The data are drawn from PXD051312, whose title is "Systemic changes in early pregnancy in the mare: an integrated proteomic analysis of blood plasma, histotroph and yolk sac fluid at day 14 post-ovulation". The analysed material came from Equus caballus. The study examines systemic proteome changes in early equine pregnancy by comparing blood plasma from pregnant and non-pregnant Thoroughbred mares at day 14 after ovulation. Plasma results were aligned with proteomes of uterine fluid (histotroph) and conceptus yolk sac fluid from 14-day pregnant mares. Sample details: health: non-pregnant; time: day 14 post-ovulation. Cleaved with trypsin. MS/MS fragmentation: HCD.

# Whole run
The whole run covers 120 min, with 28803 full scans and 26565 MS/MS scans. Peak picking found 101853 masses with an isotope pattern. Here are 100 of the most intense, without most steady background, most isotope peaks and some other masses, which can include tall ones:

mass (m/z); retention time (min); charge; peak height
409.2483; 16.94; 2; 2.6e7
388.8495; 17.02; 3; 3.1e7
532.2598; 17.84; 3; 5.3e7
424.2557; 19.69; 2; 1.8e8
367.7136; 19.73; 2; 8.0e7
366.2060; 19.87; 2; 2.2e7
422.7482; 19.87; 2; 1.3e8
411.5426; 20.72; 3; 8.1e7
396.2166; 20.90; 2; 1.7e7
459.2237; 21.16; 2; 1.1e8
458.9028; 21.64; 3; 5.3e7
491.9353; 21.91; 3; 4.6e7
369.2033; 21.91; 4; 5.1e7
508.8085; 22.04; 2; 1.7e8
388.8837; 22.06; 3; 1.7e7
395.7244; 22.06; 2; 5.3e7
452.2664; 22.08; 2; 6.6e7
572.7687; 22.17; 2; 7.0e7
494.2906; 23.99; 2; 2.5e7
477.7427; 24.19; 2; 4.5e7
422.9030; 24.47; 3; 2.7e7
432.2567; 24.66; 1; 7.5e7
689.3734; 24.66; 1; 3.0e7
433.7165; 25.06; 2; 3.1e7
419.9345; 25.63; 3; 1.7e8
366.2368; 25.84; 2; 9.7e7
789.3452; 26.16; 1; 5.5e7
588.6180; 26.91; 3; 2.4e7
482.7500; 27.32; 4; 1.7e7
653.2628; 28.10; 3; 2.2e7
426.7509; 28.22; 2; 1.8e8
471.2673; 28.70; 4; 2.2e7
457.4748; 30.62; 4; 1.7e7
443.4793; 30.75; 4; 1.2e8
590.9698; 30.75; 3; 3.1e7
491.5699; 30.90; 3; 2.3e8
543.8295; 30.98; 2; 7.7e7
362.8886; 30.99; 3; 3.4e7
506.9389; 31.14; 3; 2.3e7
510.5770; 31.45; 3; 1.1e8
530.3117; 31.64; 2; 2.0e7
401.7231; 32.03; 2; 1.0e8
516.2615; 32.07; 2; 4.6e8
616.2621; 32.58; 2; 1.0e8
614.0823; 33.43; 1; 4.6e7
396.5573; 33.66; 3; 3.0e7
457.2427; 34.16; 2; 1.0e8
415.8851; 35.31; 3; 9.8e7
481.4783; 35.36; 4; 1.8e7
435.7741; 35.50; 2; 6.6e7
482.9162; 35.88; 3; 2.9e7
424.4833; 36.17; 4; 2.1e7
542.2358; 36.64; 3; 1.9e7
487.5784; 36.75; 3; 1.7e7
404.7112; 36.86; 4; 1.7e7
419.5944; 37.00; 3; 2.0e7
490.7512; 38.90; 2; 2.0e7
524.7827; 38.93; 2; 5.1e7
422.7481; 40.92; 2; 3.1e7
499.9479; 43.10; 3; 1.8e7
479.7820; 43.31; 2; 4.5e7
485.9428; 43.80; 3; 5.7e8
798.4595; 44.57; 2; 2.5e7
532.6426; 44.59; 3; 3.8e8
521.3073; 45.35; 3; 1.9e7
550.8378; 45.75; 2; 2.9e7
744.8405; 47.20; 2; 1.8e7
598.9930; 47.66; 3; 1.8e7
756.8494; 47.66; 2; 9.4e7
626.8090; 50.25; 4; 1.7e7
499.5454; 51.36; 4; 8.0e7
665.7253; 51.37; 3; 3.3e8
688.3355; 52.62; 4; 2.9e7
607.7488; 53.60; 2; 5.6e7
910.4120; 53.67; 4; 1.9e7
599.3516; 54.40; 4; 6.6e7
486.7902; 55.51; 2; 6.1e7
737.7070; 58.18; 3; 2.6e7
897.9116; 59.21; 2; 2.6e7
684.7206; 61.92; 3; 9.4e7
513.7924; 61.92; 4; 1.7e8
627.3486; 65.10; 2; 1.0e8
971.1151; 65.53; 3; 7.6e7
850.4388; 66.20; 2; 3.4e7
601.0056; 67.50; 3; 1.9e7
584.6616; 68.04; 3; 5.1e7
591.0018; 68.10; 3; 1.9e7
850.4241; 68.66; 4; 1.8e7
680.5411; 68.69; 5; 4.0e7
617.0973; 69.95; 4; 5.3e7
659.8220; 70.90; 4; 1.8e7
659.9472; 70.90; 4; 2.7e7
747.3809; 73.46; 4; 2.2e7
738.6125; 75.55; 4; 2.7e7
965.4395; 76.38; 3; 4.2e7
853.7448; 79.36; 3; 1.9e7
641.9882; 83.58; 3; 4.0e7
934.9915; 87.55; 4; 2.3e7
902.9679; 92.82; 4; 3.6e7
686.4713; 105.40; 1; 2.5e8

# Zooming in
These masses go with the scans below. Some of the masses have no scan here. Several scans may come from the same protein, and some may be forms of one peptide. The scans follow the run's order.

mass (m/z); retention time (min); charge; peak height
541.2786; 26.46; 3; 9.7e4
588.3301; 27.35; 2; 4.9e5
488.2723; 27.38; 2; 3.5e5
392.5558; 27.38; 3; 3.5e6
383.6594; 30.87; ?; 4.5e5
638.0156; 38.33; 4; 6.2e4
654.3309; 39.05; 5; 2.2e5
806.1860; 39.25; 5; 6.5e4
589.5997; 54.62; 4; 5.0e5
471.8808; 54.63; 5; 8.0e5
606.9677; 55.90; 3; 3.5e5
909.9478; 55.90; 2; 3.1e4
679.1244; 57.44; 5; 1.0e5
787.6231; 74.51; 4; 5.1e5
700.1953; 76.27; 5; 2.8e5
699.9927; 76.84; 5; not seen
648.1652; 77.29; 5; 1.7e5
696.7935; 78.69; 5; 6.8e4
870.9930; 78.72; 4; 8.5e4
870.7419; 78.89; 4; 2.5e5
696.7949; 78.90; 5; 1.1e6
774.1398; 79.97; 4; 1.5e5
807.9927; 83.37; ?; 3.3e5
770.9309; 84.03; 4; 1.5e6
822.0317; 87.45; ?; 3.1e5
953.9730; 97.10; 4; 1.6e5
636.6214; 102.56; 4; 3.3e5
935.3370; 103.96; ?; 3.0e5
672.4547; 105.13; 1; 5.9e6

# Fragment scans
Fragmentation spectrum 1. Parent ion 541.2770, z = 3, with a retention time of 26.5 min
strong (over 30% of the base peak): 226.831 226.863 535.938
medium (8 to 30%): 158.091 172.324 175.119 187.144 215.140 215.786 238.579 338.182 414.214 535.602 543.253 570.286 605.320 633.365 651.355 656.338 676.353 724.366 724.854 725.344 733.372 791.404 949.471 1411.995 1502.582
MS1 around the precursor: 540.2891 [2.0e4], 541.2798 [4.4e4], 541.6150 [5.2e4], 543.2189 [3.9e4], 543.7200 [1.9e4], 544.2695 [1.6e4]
Peaks accounted for:
  158.09 y1-NH3
  175.12 y1
  338.18 y2
  414.21 b3
  535.60 p-NH3^3
  535.94 p-NH3^3 13C
  543.25 b4
  570.29 b9-NH3^2
  605.32 y4-NH3
  656.34 b5
  676.35 y5-NH3
  724.37 b11^2
  724.85 y11-NH3^2
  733.37 y11^2
  949.47 y7-NH3
Putative peptide: RQEELC[Carbamidomethyl]LARQYR [90%]
Source protein: Retinol-binding protein 4 (RBP4, Q28369)

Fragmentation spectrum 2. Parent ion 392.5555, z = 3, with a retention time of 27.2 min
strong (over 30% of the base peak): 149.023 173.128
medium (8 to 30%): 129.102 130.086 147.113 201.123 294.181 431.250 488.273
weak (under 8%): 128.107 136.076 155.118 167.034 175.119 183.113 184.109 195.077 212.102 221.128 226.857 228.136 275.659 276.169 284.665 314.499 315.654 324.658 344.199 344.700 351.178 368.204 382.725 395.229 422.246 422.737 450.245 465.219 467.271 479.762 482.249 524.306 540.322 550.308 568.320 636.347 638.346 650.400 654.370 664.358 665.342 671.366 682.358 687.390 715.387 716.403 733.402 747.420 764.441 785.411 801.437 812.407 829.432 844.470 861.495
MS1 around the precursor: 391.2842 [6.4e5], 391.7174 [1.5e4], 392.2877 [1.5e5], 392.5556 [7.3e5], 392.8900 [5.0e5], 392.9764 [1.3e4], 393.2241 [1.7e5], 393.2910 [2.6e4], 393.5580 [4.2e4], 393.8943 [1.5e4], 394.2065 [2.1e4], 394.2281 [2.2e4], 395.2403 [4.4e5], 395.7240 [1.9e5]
Peaks accounted for:
  129.10 y1-H2O
  130.09 y1-NH3
  147.11 y1
  173.13 a2
  183.11 b2-H2O
  184.11 int NP-CO
  201.12 b2
  212.10 int NP
  228.14 int LN
  276.17 y2-H2O
  294.18 y2
  368.20 int PNR
  382.73 y6^2
  395.23 y3
  422.25 y7-H2O^2
  422.74 y7-NH3^2
  431.25 y7^2
  467.27 int PNRV
  479.76 y8-NH3^2
  482.25 int NPNR
  488.27 y8^2
  568.32 int PNRVT
  650.40 y5
  654.37 a6
  664.36 b6-H2O
  665.34 b6-NH3
  682.36 b6
  715.39 int PNRVTF
  747.42 y6-NH3
  764.44 y6
  844.47 y7-NH3
  861.50 y7
Putative peptide: SLNPNRVTFK [99%]
Source protein: Antithrombin-III (SERPINC1, A0A9L0S3J2)

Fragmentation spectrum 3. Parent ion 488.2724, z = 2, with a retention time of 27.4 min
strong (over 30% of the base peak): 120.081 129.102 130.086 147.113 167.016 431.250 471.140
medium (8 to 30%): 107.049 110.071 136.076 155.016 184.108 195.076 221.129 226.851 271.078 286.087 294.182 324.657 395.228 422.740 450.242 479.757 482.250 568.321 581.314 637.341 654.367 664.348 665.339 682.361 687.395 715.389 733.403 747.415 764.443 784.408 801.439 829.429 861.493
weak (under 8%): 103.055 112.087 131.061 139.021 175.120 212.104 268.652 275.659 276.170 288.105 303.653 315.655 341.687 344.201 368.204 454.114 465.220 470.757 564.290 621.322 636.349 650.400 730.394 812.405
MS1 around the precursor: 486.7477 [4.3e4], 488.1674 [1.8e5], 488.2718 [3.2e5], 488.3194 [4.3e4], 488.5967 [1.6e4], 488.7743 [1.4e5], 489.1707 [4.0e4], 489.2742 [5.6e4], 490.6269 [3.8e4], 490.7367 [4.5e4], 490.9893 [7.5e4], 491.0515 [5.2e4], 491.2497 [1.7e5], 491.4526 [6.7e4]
Against scan 2, the neutral mass is about 200.11 Da lighter. The two peak together, so the shorter may have broken off the longer in the ion source. Recurring here: that scan's y1, y2, y3, y5, y6, y7 and y7^2. Moved by the same mass: scan 2's b6 to 482.25 (b4 here).
Peaks accounted for:
  112.09 imm. R-NH3
  120.08 imm. F
  129.10 y1-H2O
  130.09 y1-NH3
  147.11 y1
  184.11 a2
  195.08 b2-NH3
  212.10 b2
  276.17 y2-H2O
  294.18 y2
  341.69 b6^2
  368.20 int PNR
  395.23 y3
  422.74 y7-NH3^2
  431.25 y7^2
  465.22 b4-NH3
  479.76 p-NH3^2
  482.25 b4
  564.29 b5-NH3
  568.32 int PNRVT
  581.31 b5
  650.40 y5
  654.37 a6
  664.35 b6-H2O
  665.34 b6-NH3
  682.36 b6
  715.39 int PNRVTF
  747.42 y6-NH3
  764.44 y6
  801.44 a7
  812.41 b7-NH3
  829.43 b7
  861.49 y7
Putative peptide: NPNRVTFK [99%]
Source protein: Antithrombin-III (SERPINC1, A0A9L0S3J2)

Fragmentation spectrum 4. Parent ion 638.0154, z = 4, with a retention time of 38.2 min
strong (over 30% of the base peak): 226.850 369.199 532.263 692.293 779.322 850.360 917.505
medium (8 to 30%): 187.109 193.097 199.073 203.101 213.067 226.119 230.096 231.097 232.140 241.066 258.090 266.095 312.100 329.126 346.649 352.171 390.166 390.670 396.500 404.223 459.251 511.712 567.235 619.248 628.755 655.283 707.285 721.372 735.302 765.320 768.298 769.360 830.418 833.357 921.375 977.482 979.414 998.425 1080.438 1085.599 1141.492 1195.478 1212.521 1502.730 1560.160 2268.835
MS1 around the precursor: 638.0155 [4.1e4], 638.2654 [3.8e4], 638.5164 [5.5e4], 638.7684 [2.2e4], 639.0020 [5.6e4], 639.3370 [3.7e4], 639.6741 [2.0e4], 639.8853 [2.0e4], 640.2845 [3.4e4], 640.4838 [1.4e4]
Peaks accounted for:
  203.10 int TE-CO
  226.12 int PAG
  230.10 a2
  231.10 int TE
  232.14 y2
  258.09 b2
  329.13 b3
  346.65 y5^2
  352.17 y3-NH3
  369.20 y3
  390.17 y6^2
  532.26 y4
  619.25 b11-H2O^2
  692.29 y5
  735.30 b13^2
  779.32 y6
  850.36 y7
  979.41 y8
  1080.44 y9
  1195.48 y10
Putative peptide: C[Carbamidomethyl]PAGYAGRFC[Carbamidomethyl]DVDTEASC[Carbamidomethyl]YHGR [99%]
Source protein: Coagulation factor XII (F12, F7DGR1)

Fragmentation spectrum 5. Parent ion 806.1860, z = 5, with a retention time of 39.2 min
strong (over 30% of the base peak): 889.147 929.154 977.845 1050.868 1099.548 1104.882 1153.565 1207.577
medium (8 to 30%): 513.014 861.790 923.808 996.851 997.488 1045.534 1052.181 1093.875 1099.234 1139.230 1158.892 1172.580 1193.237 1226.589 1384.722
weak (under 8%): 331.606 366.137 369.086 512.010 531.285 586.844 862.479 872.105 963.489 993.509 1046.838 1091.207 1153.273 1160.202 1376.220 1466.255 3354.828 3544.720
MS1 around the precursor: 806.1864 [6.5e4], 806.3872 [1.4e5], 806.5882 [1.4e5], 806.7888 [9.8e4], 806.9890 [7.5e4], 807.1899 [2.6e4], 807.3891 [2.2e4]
Peaks accounted for: -
Putative peptide: no confident match

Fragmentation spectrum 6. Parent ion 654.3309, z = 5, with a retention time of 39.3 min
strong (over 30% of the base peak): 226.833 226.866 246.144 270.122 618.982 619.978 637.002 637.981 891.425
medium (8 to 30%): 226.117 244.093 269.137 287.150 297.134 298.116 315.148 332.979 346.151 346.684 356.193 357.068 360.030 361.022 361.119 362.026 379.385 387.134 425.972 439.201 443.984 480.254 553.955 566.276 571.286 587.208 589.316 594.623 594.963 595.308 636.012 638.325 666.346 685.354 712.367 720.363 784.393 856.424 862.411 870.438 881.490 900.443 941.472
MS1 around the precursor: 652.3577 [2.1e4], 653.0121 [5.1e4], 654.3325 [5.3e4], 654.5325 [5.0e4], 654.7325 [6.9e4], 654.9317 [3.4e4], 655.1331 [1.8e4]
Peaks accounted for: -
Putative peptide: no peptide assigned

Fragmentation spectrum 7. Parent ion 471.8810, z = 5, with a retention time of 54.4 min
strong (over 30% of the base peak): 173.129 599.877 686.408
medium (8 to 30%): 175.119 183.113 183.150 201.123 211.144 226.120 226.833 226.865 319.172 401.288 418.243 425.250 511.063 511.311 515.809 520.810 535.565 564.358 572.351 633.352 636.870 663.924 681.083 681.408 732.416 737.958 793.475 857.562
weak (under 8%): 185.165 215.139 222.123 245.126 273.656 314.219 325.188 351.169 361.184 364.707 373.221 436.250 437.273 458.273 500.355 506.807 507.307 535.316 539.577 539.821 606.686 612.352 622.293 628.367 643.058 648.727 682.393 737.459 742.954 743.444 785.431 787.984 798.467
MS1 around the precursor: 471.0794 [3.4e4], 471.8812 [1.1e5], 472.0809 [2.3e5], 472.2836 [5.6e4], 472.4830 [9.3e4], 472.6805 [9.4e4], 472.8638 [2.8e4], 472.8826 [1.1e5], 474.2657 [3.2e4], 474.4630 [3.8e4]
Peaks accounted for:
  173.13 a2
  175.12 y1
  183.11 b2-H2O
  201.12 b2
  325.19 int LNP
  401.29 y3
  500.36 y4
  564.36 y9^2
  599.88 y10^2
  648.73 y16^3
  663.92 y11^2
  681.08 y17^3
  737.46 y12^2
  737.96 y12^2 13C
  787.98 y13^2
  857.56 y7
Putative peptide: SLNPNRVTFKANRPFLVLIR [99%]
Source protein: Antithrombin-III (SERPINC1, A0A9L0S3J2)

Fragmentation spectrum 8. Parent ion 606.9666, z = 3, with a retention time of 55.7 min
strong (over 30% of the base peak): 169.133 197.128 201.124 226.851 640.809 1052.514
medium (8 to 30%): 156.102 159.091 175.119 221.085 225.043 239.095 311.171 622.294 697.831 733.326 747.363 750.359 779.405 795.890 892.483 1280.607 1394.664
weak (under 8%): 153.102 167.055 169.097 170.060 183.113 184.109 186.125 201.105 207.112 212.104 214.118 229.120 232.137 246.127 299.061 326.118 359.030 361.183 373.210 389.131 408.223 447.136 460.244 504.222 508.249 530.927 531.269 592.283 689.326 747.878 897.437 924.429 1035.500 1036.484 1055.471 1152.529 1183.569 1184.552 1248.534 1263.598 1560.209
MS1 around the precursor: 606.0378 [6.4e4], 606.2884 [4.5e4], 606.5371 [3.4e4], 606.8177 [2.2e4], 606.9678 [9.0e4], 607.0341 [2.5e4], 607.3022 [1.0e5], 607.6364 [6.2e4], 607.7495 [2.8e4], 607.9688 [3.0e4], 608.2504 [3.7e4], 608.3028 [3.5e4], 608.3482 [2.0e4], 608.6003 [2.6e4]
Peaks accounted for:
  169.13 int PV-CO
  184.11 int NP-CO
  186.13 int VN-CO
  197.13 int PV
  201.12 a2
  212.10 int NP
  214.12 int VN
  229.12 b2
  311.17 int PVN
  373.21 y3
  389.13 int PMC[Carbamidomethyl]
  408.22 int PVNP
  460.24 y4
  530.93 y13^3
  592.28 y9^2
  640.81 y10^2
  689.33 y11-NH3^2
  697.83 y11^2
  747.36 y12^2
  750.36 b7-NH3
  779.41 y6
  795.89 y13^2
  892.48 y7
  1035.50 y8-NH3
  1052.51 y8
  1183.57 y9
  1263.60 y10-NH3
  1280.61 y10
  1394.66 y11
Putative peptide: DIPVNPMC[Carbamidomethyl]IYRSPEK [99%]
Source protein: Antithrombin-III (SERPINC1, A0A9L0S3J2)

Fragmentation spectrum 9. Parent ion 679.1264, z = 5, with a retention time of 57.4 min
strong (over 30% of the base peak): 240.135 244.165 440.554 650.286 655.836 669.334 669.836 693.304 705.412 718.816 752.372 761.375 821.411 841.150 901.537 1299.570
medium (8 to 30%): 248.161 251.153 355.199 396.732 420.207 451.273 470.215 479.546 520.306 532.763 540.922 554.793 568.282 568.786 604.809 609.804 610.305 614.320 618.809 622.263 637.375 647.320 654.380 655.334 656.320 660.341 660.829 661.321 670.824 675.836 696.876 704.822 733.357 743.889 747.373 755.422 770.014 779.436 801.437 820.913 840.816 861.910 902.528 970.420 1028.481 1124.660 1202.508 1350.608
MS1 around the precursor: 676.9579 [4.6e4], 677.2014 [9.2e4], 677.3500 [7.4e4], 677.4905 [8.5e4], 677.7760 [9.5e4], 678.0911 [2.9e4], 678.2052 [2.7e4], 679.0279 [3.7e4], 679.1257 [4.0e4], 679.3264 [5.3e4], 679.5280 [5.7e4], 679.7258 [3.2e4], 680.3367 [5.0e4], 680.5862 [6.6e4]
Peaks accounted for:
  244.17 y2
  355.20 y3-H2O
  532.76 b9^2
  568.28 b10^2
  568.79 b10^2 13C
  609.80 b11-H2O^2
  610.31 b11-NH3^2
  618.81 b11^2
  660.83 b12-NH3^2
  669.33 b12^2
  669.84 b12^2 13C
  675.84 y10^2
  733.36 y11^2
  752.37 b14-H2O^2
  761.38 b14^2
  861.91 y13^2
  970.42 y15-NH3^2
Putative peptide: GRPGPRPWC[Carbamidomethyl]ATTPSFEQDQRWAYC[Carbamidomethyl]LEPK with an M+1 precursor [90%]
Source protein: Coagulation factor XII (F12, F7DGR1)

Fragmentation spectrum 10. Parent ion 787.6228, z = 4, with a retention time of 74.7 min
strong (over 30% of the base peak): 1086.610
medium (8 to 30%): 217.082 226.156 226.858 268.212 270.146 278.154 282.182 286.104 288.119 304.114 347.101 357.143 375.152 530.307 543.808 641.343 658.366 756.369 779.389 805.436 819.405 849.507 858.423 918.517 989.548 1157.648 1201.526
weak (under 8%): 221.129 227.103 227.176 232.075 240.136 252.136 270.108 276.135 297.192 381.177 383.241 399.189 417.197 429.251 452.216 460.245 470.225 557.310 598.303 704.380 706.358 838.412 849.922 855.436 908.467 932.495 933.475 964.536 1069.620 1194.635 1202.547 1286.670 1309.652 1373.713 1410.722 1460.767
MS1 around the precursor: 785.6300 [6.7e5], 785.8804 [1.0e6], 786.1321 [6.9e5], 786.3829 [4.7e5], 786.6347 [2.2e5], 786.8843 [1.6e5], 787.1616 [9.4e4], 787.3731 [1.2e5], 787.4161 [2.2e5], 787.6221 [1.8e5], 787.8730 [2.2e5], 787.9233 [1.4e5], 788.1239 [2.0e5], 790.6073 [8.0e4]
Peaks accounted for:
  227.18 b2
  278.15 y2
  641.34 b5
  756.37 b6
  779.39 y13^2
  838.41 b7-NH3
  849.51 y7
  849.92 y15-NH3^2
  855.44 b7
  858.42 y15^2
  964.54 y8
  1194.64 y10
  1201.53 b10
  1309.65 y11
Putative peptide: LLNNWDVC[Carbamidomethyl]ADMVGTFTDTEDPAKFKMK with an M+1 precursor [90%]
Source protein: Retinol-binding protein 4 (RBP4, Q28369)

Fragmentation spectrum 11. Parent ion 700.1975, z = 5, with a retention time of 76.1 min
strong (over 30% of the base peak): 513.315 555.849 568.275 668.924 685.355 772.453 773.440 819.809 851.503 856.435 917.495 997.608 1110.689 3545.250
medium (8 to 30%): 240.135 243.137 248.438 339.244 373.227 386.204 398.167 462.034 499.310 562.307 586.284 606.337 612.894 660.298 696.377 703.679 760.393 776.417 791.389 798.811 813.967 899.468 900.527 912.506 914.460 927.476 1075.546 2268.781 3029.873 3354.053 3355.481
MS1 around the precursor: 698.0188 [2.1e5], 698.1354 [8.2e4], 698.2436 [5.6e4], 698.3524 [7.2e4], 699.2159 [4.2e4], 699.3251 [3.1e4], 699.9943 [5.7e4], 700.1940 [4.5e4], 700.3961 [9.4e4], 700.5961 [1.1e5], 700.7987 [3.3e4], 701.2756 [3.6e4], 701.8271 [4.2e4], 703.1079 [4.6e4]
Peaks accounted for:
  373.23 int PFK
  386.20 int GTQV
  499.31 y9^2
  555.85 y10^2
  568.28 b6-H2O
  586.28 b6
  660.30 int PFKGDD
  668.92 y12^2
  685.36 b7
  772.45 y7
  927.48 b9
  997.61 y9
  1110.69 y10
Putative peptide: VAEGTQVIELPFKGDDITM[Oxidation]VLILPKPEKSLAK with an M+1 precursor [55%] / something unlisted [45%]
Source protein: Antithrombin-III (SERPINC1, A0A9L0S3J2), if the peptide is right

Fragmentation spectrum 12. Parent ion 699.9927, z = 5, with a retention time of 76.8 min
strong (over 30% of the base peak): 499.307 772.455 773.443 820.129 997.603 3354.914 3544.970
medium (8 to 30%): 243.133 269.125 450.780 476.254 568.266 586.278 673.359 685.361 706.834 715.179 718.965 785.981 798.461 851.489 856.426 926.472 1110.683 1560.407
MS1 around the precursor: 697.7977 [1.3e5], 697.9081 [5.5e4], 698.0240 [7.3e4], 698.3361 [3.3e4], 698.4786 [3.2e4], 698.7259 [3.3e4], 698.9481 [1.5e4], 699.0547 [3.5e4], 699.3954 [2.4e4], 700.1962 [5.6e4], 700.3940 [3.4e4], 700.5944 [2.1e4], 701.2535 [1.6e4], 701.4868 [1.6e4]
Peaks accounted for:
  243.13 int IE
  450.78 y8^2
  499.31 y9^2
  568.27 b6-H2O
  586.28 b6
  685.36 b7
  772.46 y7
  997.60 y9
  1110.68 y10
Putative peptide: VAEGTQVIELPFKGDDITM[Oxidation]VLILPKPEKSLAK [60%] / something unlisted [40%]
Source protein: Antithrombin-III (SERPINC1, A0A9L0S3J2), if the peptide is right

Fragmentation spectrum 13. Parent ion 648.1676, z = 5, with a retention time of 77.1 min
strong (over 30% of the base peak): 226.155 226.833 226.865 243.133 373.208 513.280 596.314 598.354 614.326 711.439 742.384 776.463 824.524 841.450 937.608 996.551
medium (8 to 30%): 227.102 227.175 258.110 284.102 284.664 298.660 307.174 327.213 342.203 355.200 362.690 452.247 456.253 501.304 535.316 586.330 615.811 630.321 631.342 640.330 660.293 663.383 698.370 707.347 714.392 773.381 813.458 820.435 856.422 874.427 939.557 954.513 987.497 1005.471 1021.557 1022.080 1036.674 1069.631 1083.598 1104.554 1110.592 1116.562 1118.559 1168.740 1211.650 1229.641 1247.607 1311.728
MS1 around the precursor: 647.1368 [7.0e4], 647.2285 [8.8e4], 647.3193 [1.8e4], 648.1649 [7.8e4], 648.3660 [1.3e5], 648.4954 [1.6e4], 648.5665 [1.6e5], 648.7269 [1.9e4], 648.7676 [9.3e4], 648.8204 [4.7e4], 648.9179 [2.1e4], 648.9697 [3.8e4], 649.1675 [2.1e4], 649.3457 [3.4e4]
Peaks accounted for:
  226.16 int PK
  227.10 int PE
  227.18 int LI
  243.13 int IE
  258.11 int AEG
  298.66 b6-H2O^2
  327.21 b3
  342.20 int VIE
  355.20 y3-H2O
  362.69 b7-H2O^2
  373.21 y3
  452.25 int PKPE
  456.25 b4
  501.30 y4
  513.28 b5
  586.33 a6
  596.31 b6-H2O
  598.35 y5
  614.33 b6
  711.44 y6
  714.39 a7
  742.38 b7
  813.46 b15^2
  824.52 y7
  841.45 b8
  937.61 y8
  1036.67 y9
  1311.73 b24-NH3^2
Putative peptide: RVAEGTQVIELPFKGDDITMVLILPKPEK [99%]
Source protein: Antithrombin-III (SERPINC1, A0A9L0S3J2)
Probable co-eluting peptide: WNGYLFELVR [z=2] - y5 663.38, y6 776.46, y8 996.55, y9 1110.59

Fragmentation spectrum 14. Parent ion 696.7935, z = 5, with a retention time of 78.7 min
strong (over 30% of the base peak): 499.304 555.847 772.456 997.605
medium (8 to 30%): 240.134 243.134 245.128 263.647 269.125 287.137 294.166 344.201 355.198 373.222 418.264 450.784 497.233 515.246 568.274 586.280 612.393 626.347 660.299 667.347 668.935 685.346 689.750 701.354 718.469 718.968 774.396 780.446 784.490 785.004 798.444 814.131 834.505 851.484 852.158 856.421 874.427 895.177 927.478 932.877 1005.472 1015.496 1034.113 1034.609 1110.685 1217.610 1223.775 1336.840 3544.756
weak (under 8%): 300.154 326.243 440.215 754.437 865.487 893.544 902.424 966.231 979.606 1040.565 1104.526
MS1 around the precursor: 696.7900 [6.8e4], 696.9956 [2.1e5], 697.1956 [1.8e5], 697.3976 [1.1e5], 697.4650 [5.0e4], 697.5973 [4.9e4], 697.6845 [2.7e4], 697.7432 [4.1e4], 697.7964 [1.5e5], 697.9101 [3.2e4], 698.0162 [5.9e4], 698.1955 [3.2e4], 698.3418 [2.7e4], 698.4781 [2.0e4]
Peaks accounted for:
  243.13 int IE
  245.13 int PF
  269.13 int GTQ-H2O
  287.14 int GTQ
  300.15 b3
  326.24 int VLI
  344.20 int MVL
  355.20 int KPE
  373.22 int PFK
  418.26 y4
  440.22 b5-H2O
  450.78 y8^2
  499.30 y9^2
  555.85 y10^2
  568.27 b6-H2O
  586.28 b6
  612.39 y11^2
  626.35 int PEKSLA
  660.30 int PFKGDD
  667.35 b7-H2O
  668.94 y12^2
  685.35 b7
  718.47 y13^2
  718.97 y13^2 13C
  754.44 y7-H2O
  772.46 y7
  798.44 b8
  814.13 y22^3
  834.51 y15^2
  927.48 b9
  979.61 y9-H2O
  997.61 y9
  1034.61 y19^2
  1040.57 b10
  1110.69 y10
  1223.78 y11
  1336.84 y12
Putative peptide: VAEGTQVIELPFKGDDITMVLILPKPEKSLAK [99%]
Source protein: Antithrombin-III (SERPINC1, A0A9L0S3J2)

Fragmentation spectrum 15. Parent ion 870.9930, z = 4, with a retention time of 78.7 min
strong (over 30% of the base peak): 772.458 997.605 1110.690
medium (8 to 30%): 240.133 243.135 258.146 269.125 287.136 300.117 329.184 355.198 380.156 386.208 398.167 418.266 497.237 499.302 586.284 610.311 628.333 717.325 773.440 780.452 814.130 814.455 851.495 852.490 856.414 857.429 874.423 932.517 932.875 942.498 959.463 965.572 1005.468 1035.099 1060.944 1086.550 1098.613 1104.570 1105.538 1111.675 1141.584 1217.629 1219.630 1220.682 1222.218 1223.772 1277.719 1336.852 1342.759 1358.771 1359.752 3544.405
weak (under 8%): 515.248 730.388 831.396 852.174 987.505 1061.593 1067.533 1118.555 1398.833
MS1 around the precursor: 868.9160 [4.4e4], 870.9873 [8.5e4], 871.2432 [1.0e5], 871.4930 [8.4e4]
Peaks accounted for:
  269.13 int GTQ-H2O
  287.14 int GTQ
  329.18 int TQV
  355.20 int KPE
  418.27 y4
  499.30 y9^2
  586.28 b6
  772.46 y7
  814.13 y22^3
  965.57 y26^3
  997.61 y9
  1060.94 y29^3
  1110.69 y10
  1220.68 y22^2
  1223.77 y11
  1336.85 y12
Putative peptide: VAEGTQVIELPFKGDDITMVLILPKPEKSLAK with an M+1 precursor [90%]
Source protein: Antithrombin-III (SERPINC1, A0A9L0S3J2)

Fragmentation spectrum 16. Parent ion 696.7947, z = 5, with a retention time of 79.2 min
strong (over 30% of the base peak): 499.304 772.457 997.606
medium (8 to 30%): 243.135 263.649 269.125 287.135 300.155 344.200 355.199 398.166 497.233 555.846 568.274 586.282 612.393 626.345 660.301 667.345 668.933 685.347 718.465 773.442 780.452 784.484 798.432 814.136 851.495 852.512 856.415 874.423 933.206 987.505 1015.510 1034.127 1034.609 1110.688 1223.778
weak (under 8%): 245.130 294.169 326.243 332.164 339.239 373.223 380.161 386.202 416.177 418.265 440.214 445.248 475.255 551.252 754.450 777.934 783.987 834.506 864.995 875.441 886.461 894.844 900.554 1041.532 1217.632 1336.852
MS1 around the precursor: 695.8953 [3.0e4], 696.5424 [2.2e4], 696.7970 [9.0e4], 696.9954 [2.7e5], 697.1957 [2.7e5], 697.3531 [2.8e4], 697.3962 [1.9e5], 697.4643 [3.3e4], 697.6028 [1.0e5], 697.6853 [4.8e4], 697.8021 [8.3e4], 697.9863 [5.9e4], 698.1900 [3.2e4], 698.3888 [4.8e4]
The same precursor as scan 14. Recurring here: scan 14's y10^2, y11, y11^2, y12, y12^2, y13^2, y15^2 and y22^3.
Peaks accounted for:
  243.14 int IE
  245.13 int PF
  269.13 int GTQ-H2O
  287.14 int GTQ
  300.16 b3
  326.24 int VLI
  332.16 int TMV
  339.24 int LPK
  344.20 int MVL
  355.20 int KPE
  373.22 int PFK
  386.20 int GTQV
  416.18 int EGTQ
  418.27 y4
  440.21 b5-H2O
  445.25 int ITMV
  499.30 y9^2
  555.85 y10^2
  568.27 b6-H2O
  586.28 b6
  612.39 y11^2
  660.30 int PFKGDD
  667.35 b7-H2O
  668.93 y12^2
  685.35 b7
  718.47 y13^2
  754.45 y7-H2O
  772.46 y7
  783.99 y14^2
  798.43 b8
  814.14 y22^3
  834.51 y15^2
  894.84 y24^3
  900.55 y8
  997.61 y9
  1110.69 y10
  1223.78 y11
  1336.85 y12
Putative peptide: VAEGTQVIELPFKGDDITMVLILPKPEKSLAK [99%]
Source protein: Antithrombin-III (SERPINC1, A0A9L0S3J2)

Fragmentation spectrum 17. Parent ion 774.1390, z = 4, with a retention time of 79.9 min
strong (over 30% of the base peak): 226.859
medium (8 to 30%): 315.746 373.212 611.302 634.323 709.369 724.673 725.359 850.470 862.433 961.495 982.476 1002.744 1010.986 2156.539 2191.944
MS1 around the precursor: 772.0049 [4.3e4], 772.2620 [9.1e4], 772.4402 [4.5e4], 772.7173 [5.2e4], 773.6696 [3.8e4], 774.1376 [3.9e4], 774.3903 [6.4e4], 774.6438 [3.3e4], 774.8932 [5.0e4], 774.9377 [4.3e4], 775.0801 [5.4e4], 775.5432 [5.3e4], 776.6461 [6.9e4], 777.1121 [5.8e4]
Peaks accounted for:
  373.21 y3
  611.30 b15^3
  634.32 y5
  862.43 y7
  961.50 y8
  982.48 b8
Putative peptide: FRIEDSFSVKEHLQDMGLVDLFNPEK [60%] / something unlisted [40%]
Source protein: Antithrombin-III (SERPINC1, A0A9L0S3J2), if the peptide is right

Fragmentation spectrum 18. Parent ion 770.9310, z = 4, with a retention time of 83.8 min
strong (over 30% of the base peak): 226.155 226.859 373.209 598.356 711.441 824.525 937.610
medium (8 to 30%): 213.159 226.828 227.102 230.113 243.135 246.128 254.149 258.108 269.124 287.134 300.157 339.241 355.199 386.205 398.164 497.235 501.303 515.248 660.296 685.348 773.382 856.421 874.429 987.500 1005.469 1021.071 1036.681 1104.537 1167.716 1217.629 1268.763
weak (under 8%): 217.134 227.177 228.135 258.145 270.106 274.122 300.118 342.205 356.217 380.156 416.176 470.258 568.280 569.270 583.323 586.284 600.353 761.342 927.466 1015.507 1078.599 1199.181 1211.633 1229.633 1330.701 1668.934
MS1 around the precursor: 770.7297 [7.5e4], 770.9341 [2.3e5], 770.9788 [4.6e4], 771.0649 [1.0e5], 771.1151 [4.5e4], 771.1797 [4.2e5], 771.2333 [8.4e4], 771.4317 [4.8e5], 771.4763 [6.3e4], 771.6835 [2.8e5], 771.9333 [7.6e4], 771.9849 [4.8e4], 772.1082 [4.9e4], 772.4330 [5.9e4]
Compared with scan 13, the neutral mass is about 156.11 Da lighter. The peaks in common include that scan's y3, y4, y5, y6, y7, y8 and y9. Shifted by that mass: that scan's b7 to 586.28 (b6 here), b8 to 685.35 (b7 here).
Peaks accounted for:
  213.16 int VI
  226.16 int PK
  227.10 int PE
  227.18 int LI
  228.14 int QV
  230.11 int TQ
  243.14 int IE
  258.11 int AEG
  258.15 y2-H2O
  269.12 int GTQ-H2O
  287.13 int GTQ
  300.16 b3
  339.24 int LPK
  342.21 int VIE
  355.20 y3-H2O
  356.22 int IEL
  373.21 y3
  386.21 int GTQV
  416.18 int EGTQ
  470.26 int QVIE
  501.30 y4
  568.28 b6-H2O
  586.28 b6
  598.36 y5
  660.30 int PFKGDD
  685.35 b7
  711.44 y6
  824.53 y7
  937.61 y8
  1021.07 y18^2
  1036.68 y9
  1167.72 y10
  1268.76 y11
  1668.93 y15
Putative peptide: VAEGTQVIELPFKGDDITMVLILPKPEK [99%]
Source protein: Antithrombin-III (SERPINC1, A0A9L0S3J2)

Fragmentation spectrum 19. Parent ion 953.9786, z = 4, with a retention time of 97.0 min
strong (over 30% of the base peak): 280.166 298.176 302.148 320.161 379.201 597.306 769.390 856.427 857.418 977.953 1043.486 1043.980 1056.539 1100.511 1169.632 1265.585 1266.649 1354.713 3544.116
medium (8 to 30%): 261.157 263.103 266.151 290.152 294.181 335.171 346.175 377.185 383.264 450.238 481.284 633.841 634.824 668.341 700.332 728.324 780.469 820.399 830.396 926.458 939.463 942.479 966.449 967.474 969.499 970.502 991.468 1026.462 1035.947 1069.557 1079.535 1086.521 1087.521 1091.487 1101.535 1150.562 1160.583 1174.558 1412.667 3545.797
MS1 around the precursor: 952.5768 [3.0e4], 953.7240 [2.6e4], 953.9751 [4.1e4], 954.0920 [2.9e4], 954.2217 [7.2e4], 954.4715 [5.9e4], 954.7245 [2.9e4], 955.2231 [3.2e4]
Peaks accounted for:
  261.16 int IF
  263.10 int DF
  280.17 int LSP-H2O
  290.15 y5-H2O^2
  298.18 int LSP
  302.15 b3-H2O
  320.16 b3
  379.20 y3
  450.24 y4
  597.31 y5
  633.84 y12^2
  668.34 y6
  769.39 y7
  820.40 b21^3
  856.43 y8
  966.45 b8
  969.50 y9
  970.50 y9 13C
  977.95 b17-NH3^2
  1043.49 b18^2
  1043.98 b18^2 13C
  1056.54 y10
  1079.54 b9
  1091.49 b19-NH3^2
  1150.56 b10
  1169.63 y11
  1265.59 b11
  1412.67 b12
Putative peptide: FATAFYQHLADFKNDSDNIFLSPLSISTAFAMTK with an M+1 precursor [70%] / FATAFYQHLADFKN[Deamidated]DSDNIFLSPLSISTAFAMTK [10%] / FATAFYQHLADFKNDSDN[Deamidated]IFLSPLSISTAFAMTK [10%]
The 1 Da shift has two readings: isotope or deamidation.
Source protein: Antithrombin-III (SERPINC1, A0A9L0S3J2)

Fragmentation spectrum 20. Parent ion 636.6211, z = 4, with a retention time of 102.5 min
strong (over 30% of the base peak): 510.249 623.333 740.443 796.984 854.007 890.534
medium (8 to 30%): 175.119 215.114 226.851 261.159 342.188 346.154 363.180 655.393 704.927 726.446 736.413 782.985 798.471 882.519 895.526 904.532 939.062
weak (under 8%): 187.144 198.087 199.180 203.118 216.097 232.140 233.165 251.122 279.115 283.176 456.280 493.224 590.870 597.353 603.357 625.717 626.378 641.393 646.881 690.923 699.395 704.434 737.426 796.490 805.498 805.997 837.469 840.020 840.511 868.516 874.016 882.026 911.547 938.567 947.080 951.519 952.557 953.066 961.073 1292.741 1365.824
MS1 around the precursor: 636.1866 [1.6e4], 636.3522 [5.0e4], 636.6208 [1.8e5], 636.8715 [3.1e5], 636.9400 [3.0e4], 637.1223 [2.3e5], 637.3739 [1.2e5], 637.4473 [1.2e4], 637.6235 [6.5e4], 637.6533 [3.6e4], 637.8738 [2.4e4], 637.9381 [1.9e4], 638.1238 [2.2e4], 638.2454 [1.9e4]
Peaks accounted for:
  175.12 y1
  198.09 int NT-H2O
  215.11 y2-NH3
  216.10 int NT
  232.14 y2
  233.17 int FL-CO
  251.12 int FM-CO
  261.16 int FL
  279.12 int FM
  342.19 b3
  346.15 y3-NH3
  363.18 y3
  456.28 b8^2
  493.22 y4-NH3
  510.25 y4
  590.87 b10^2
  603.36 b16^3
  623.33 y5
  646.88 b11-NH3^2
  655.39 b11^2
  699.40 b6
  704.93 b12^2
  736.41 y6
  740.44 b13^2
  796.98 b14^2
  798.47 b7
  837.47 y7
  854.01 b15^2
  895.53 b16-H2O^2
  904.53 b16^2
  911.55 b8
  952.56 b17-NH3^2
  953.07 b17-NH3^2 13C
  961.07 b17^2
  1292.74 b11-NH3
Putative peptide: ANRPFLVLIREVALNTIIFMGR [99%]
Source protein: Antithrombin-III (SERPINC1, A0A9L0S3J2)

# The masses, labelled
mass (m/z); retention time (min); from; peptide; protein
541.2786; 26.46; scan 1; RQEELC[Carbamidomethyl]LARQYR; RBP4
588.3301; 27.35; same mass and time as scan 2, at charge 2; SLNPNRVTFK; SERPINC1
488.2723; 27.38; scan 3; NPNRVTFK; SERPINC1
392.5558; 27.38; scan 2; SLNPNRVTFK; SERPINC1
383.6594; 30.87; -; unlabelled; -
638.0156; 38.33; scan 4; C[Carbamidomethyl]PAGYAGRFC[Carbamidomethyl]DVDTEASC[Carbamidomethyl]YHGR; F12
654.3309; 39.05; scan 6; unlabelled; -
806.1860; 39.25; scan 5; unlabelled; -
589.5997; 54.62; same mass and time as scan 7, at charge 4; SLNPNRVTFKANRPFLVLIR; SERPINC1
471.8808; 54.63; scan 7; SLNPNRVTFKANRPFLVLIR; SERPINC1
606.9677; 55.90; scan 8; DIPVNPMC[Carbamidomethyl]IYRSPEK; SERPINC1
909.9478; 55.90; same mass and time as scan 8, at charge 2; DIPVNPMC[Carbamidomethyl]IYRSPEK; SERPINC1
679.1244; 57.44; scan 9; GRPGPRPWC[Carbamidomethyl]ATTPSFEQDQRWAYC[Carbamidomethyl]LEPK with an M+1 precursor; F12
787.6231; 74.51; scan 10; LLNNWDVC[Carbamidomethyl]ADMVGTFTDTEDPAKFKMK with an M+1 precursor; RBP4
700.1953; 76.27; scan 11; VAEGTQVIELPFKGDDITM[Oxidation]VLILPKPEKSLAK with an M+1 precursor (uncertain); SERPINC1, if the peptide is right
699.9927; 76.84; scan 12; VAEGTQVIELPFKGDDITM[Oxidation]VLILPKPEKSLAK (uncertain); SERPINC1, if the peptide is right
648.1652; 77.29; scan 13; RVAEGTQVIELPFKGDDITMVLILPKPEK; SERPINC1
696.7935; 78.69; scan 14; VAEGTQVIELPFKGDDITMVLILPKPEKSLAK; SERPINC1
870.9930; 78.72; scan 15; VAEGTQVIELPFKGDDITMVLILPKPEKSLAK with an M+1 precursor; SERPINC1
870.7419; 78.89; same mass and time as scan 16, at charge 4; VAEGTQVIELPFKGDDITMVLILPKPEKSLAK; SERPINC1
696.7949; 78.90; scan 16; VAEGTQVIELPFKGDDITMVLILPKPEKSLAK; SERPINC1
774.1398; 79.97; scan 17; FRIEDSFSVKEHLQDMGLVDLFNPEK (uncertain); SERPINC1, if the peptide is right
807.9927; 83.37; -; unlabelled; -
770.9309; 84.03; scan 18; VAEGTQVIELPFKGDDITMVLILPKPEK; SERPINC1
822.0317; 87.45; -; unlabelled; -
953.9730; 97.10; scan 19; FATAFYQHLADFKNDSDNIFLSPLSISTAFAMTK with an M+1 precursor (uncertain); SERPINC1
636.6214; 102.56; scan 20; ANRPFLVLIREVALNTIIFMGR; SERPINC1
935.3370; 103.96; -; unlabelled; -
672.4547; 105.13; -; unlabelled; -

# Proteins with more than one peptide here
- Scans 1 and 10: 2 peptides of Retinol-binding protein 4 (RBP4, Q28369). These scans cover residues 81-107 and 173-184 of its 201 residues.
- Scans 2, 3, 7, 8, 13, 14, 15, 16, 18, 19 and 20: 9 peptides of Antithrombin-III (SERPINC1, A0A9L0S3J2). These scans cover residues 108-122, 152-185, 356-388 and 488-519 of its 524 residues. Scans 11, 12 and 17 may belong here too.
- Scans 4 and 9: 2 peptides of Coagulation factor XII (F12, F7DGR1). These scans cover residues 65-92 and 200-221 of its 615 residues.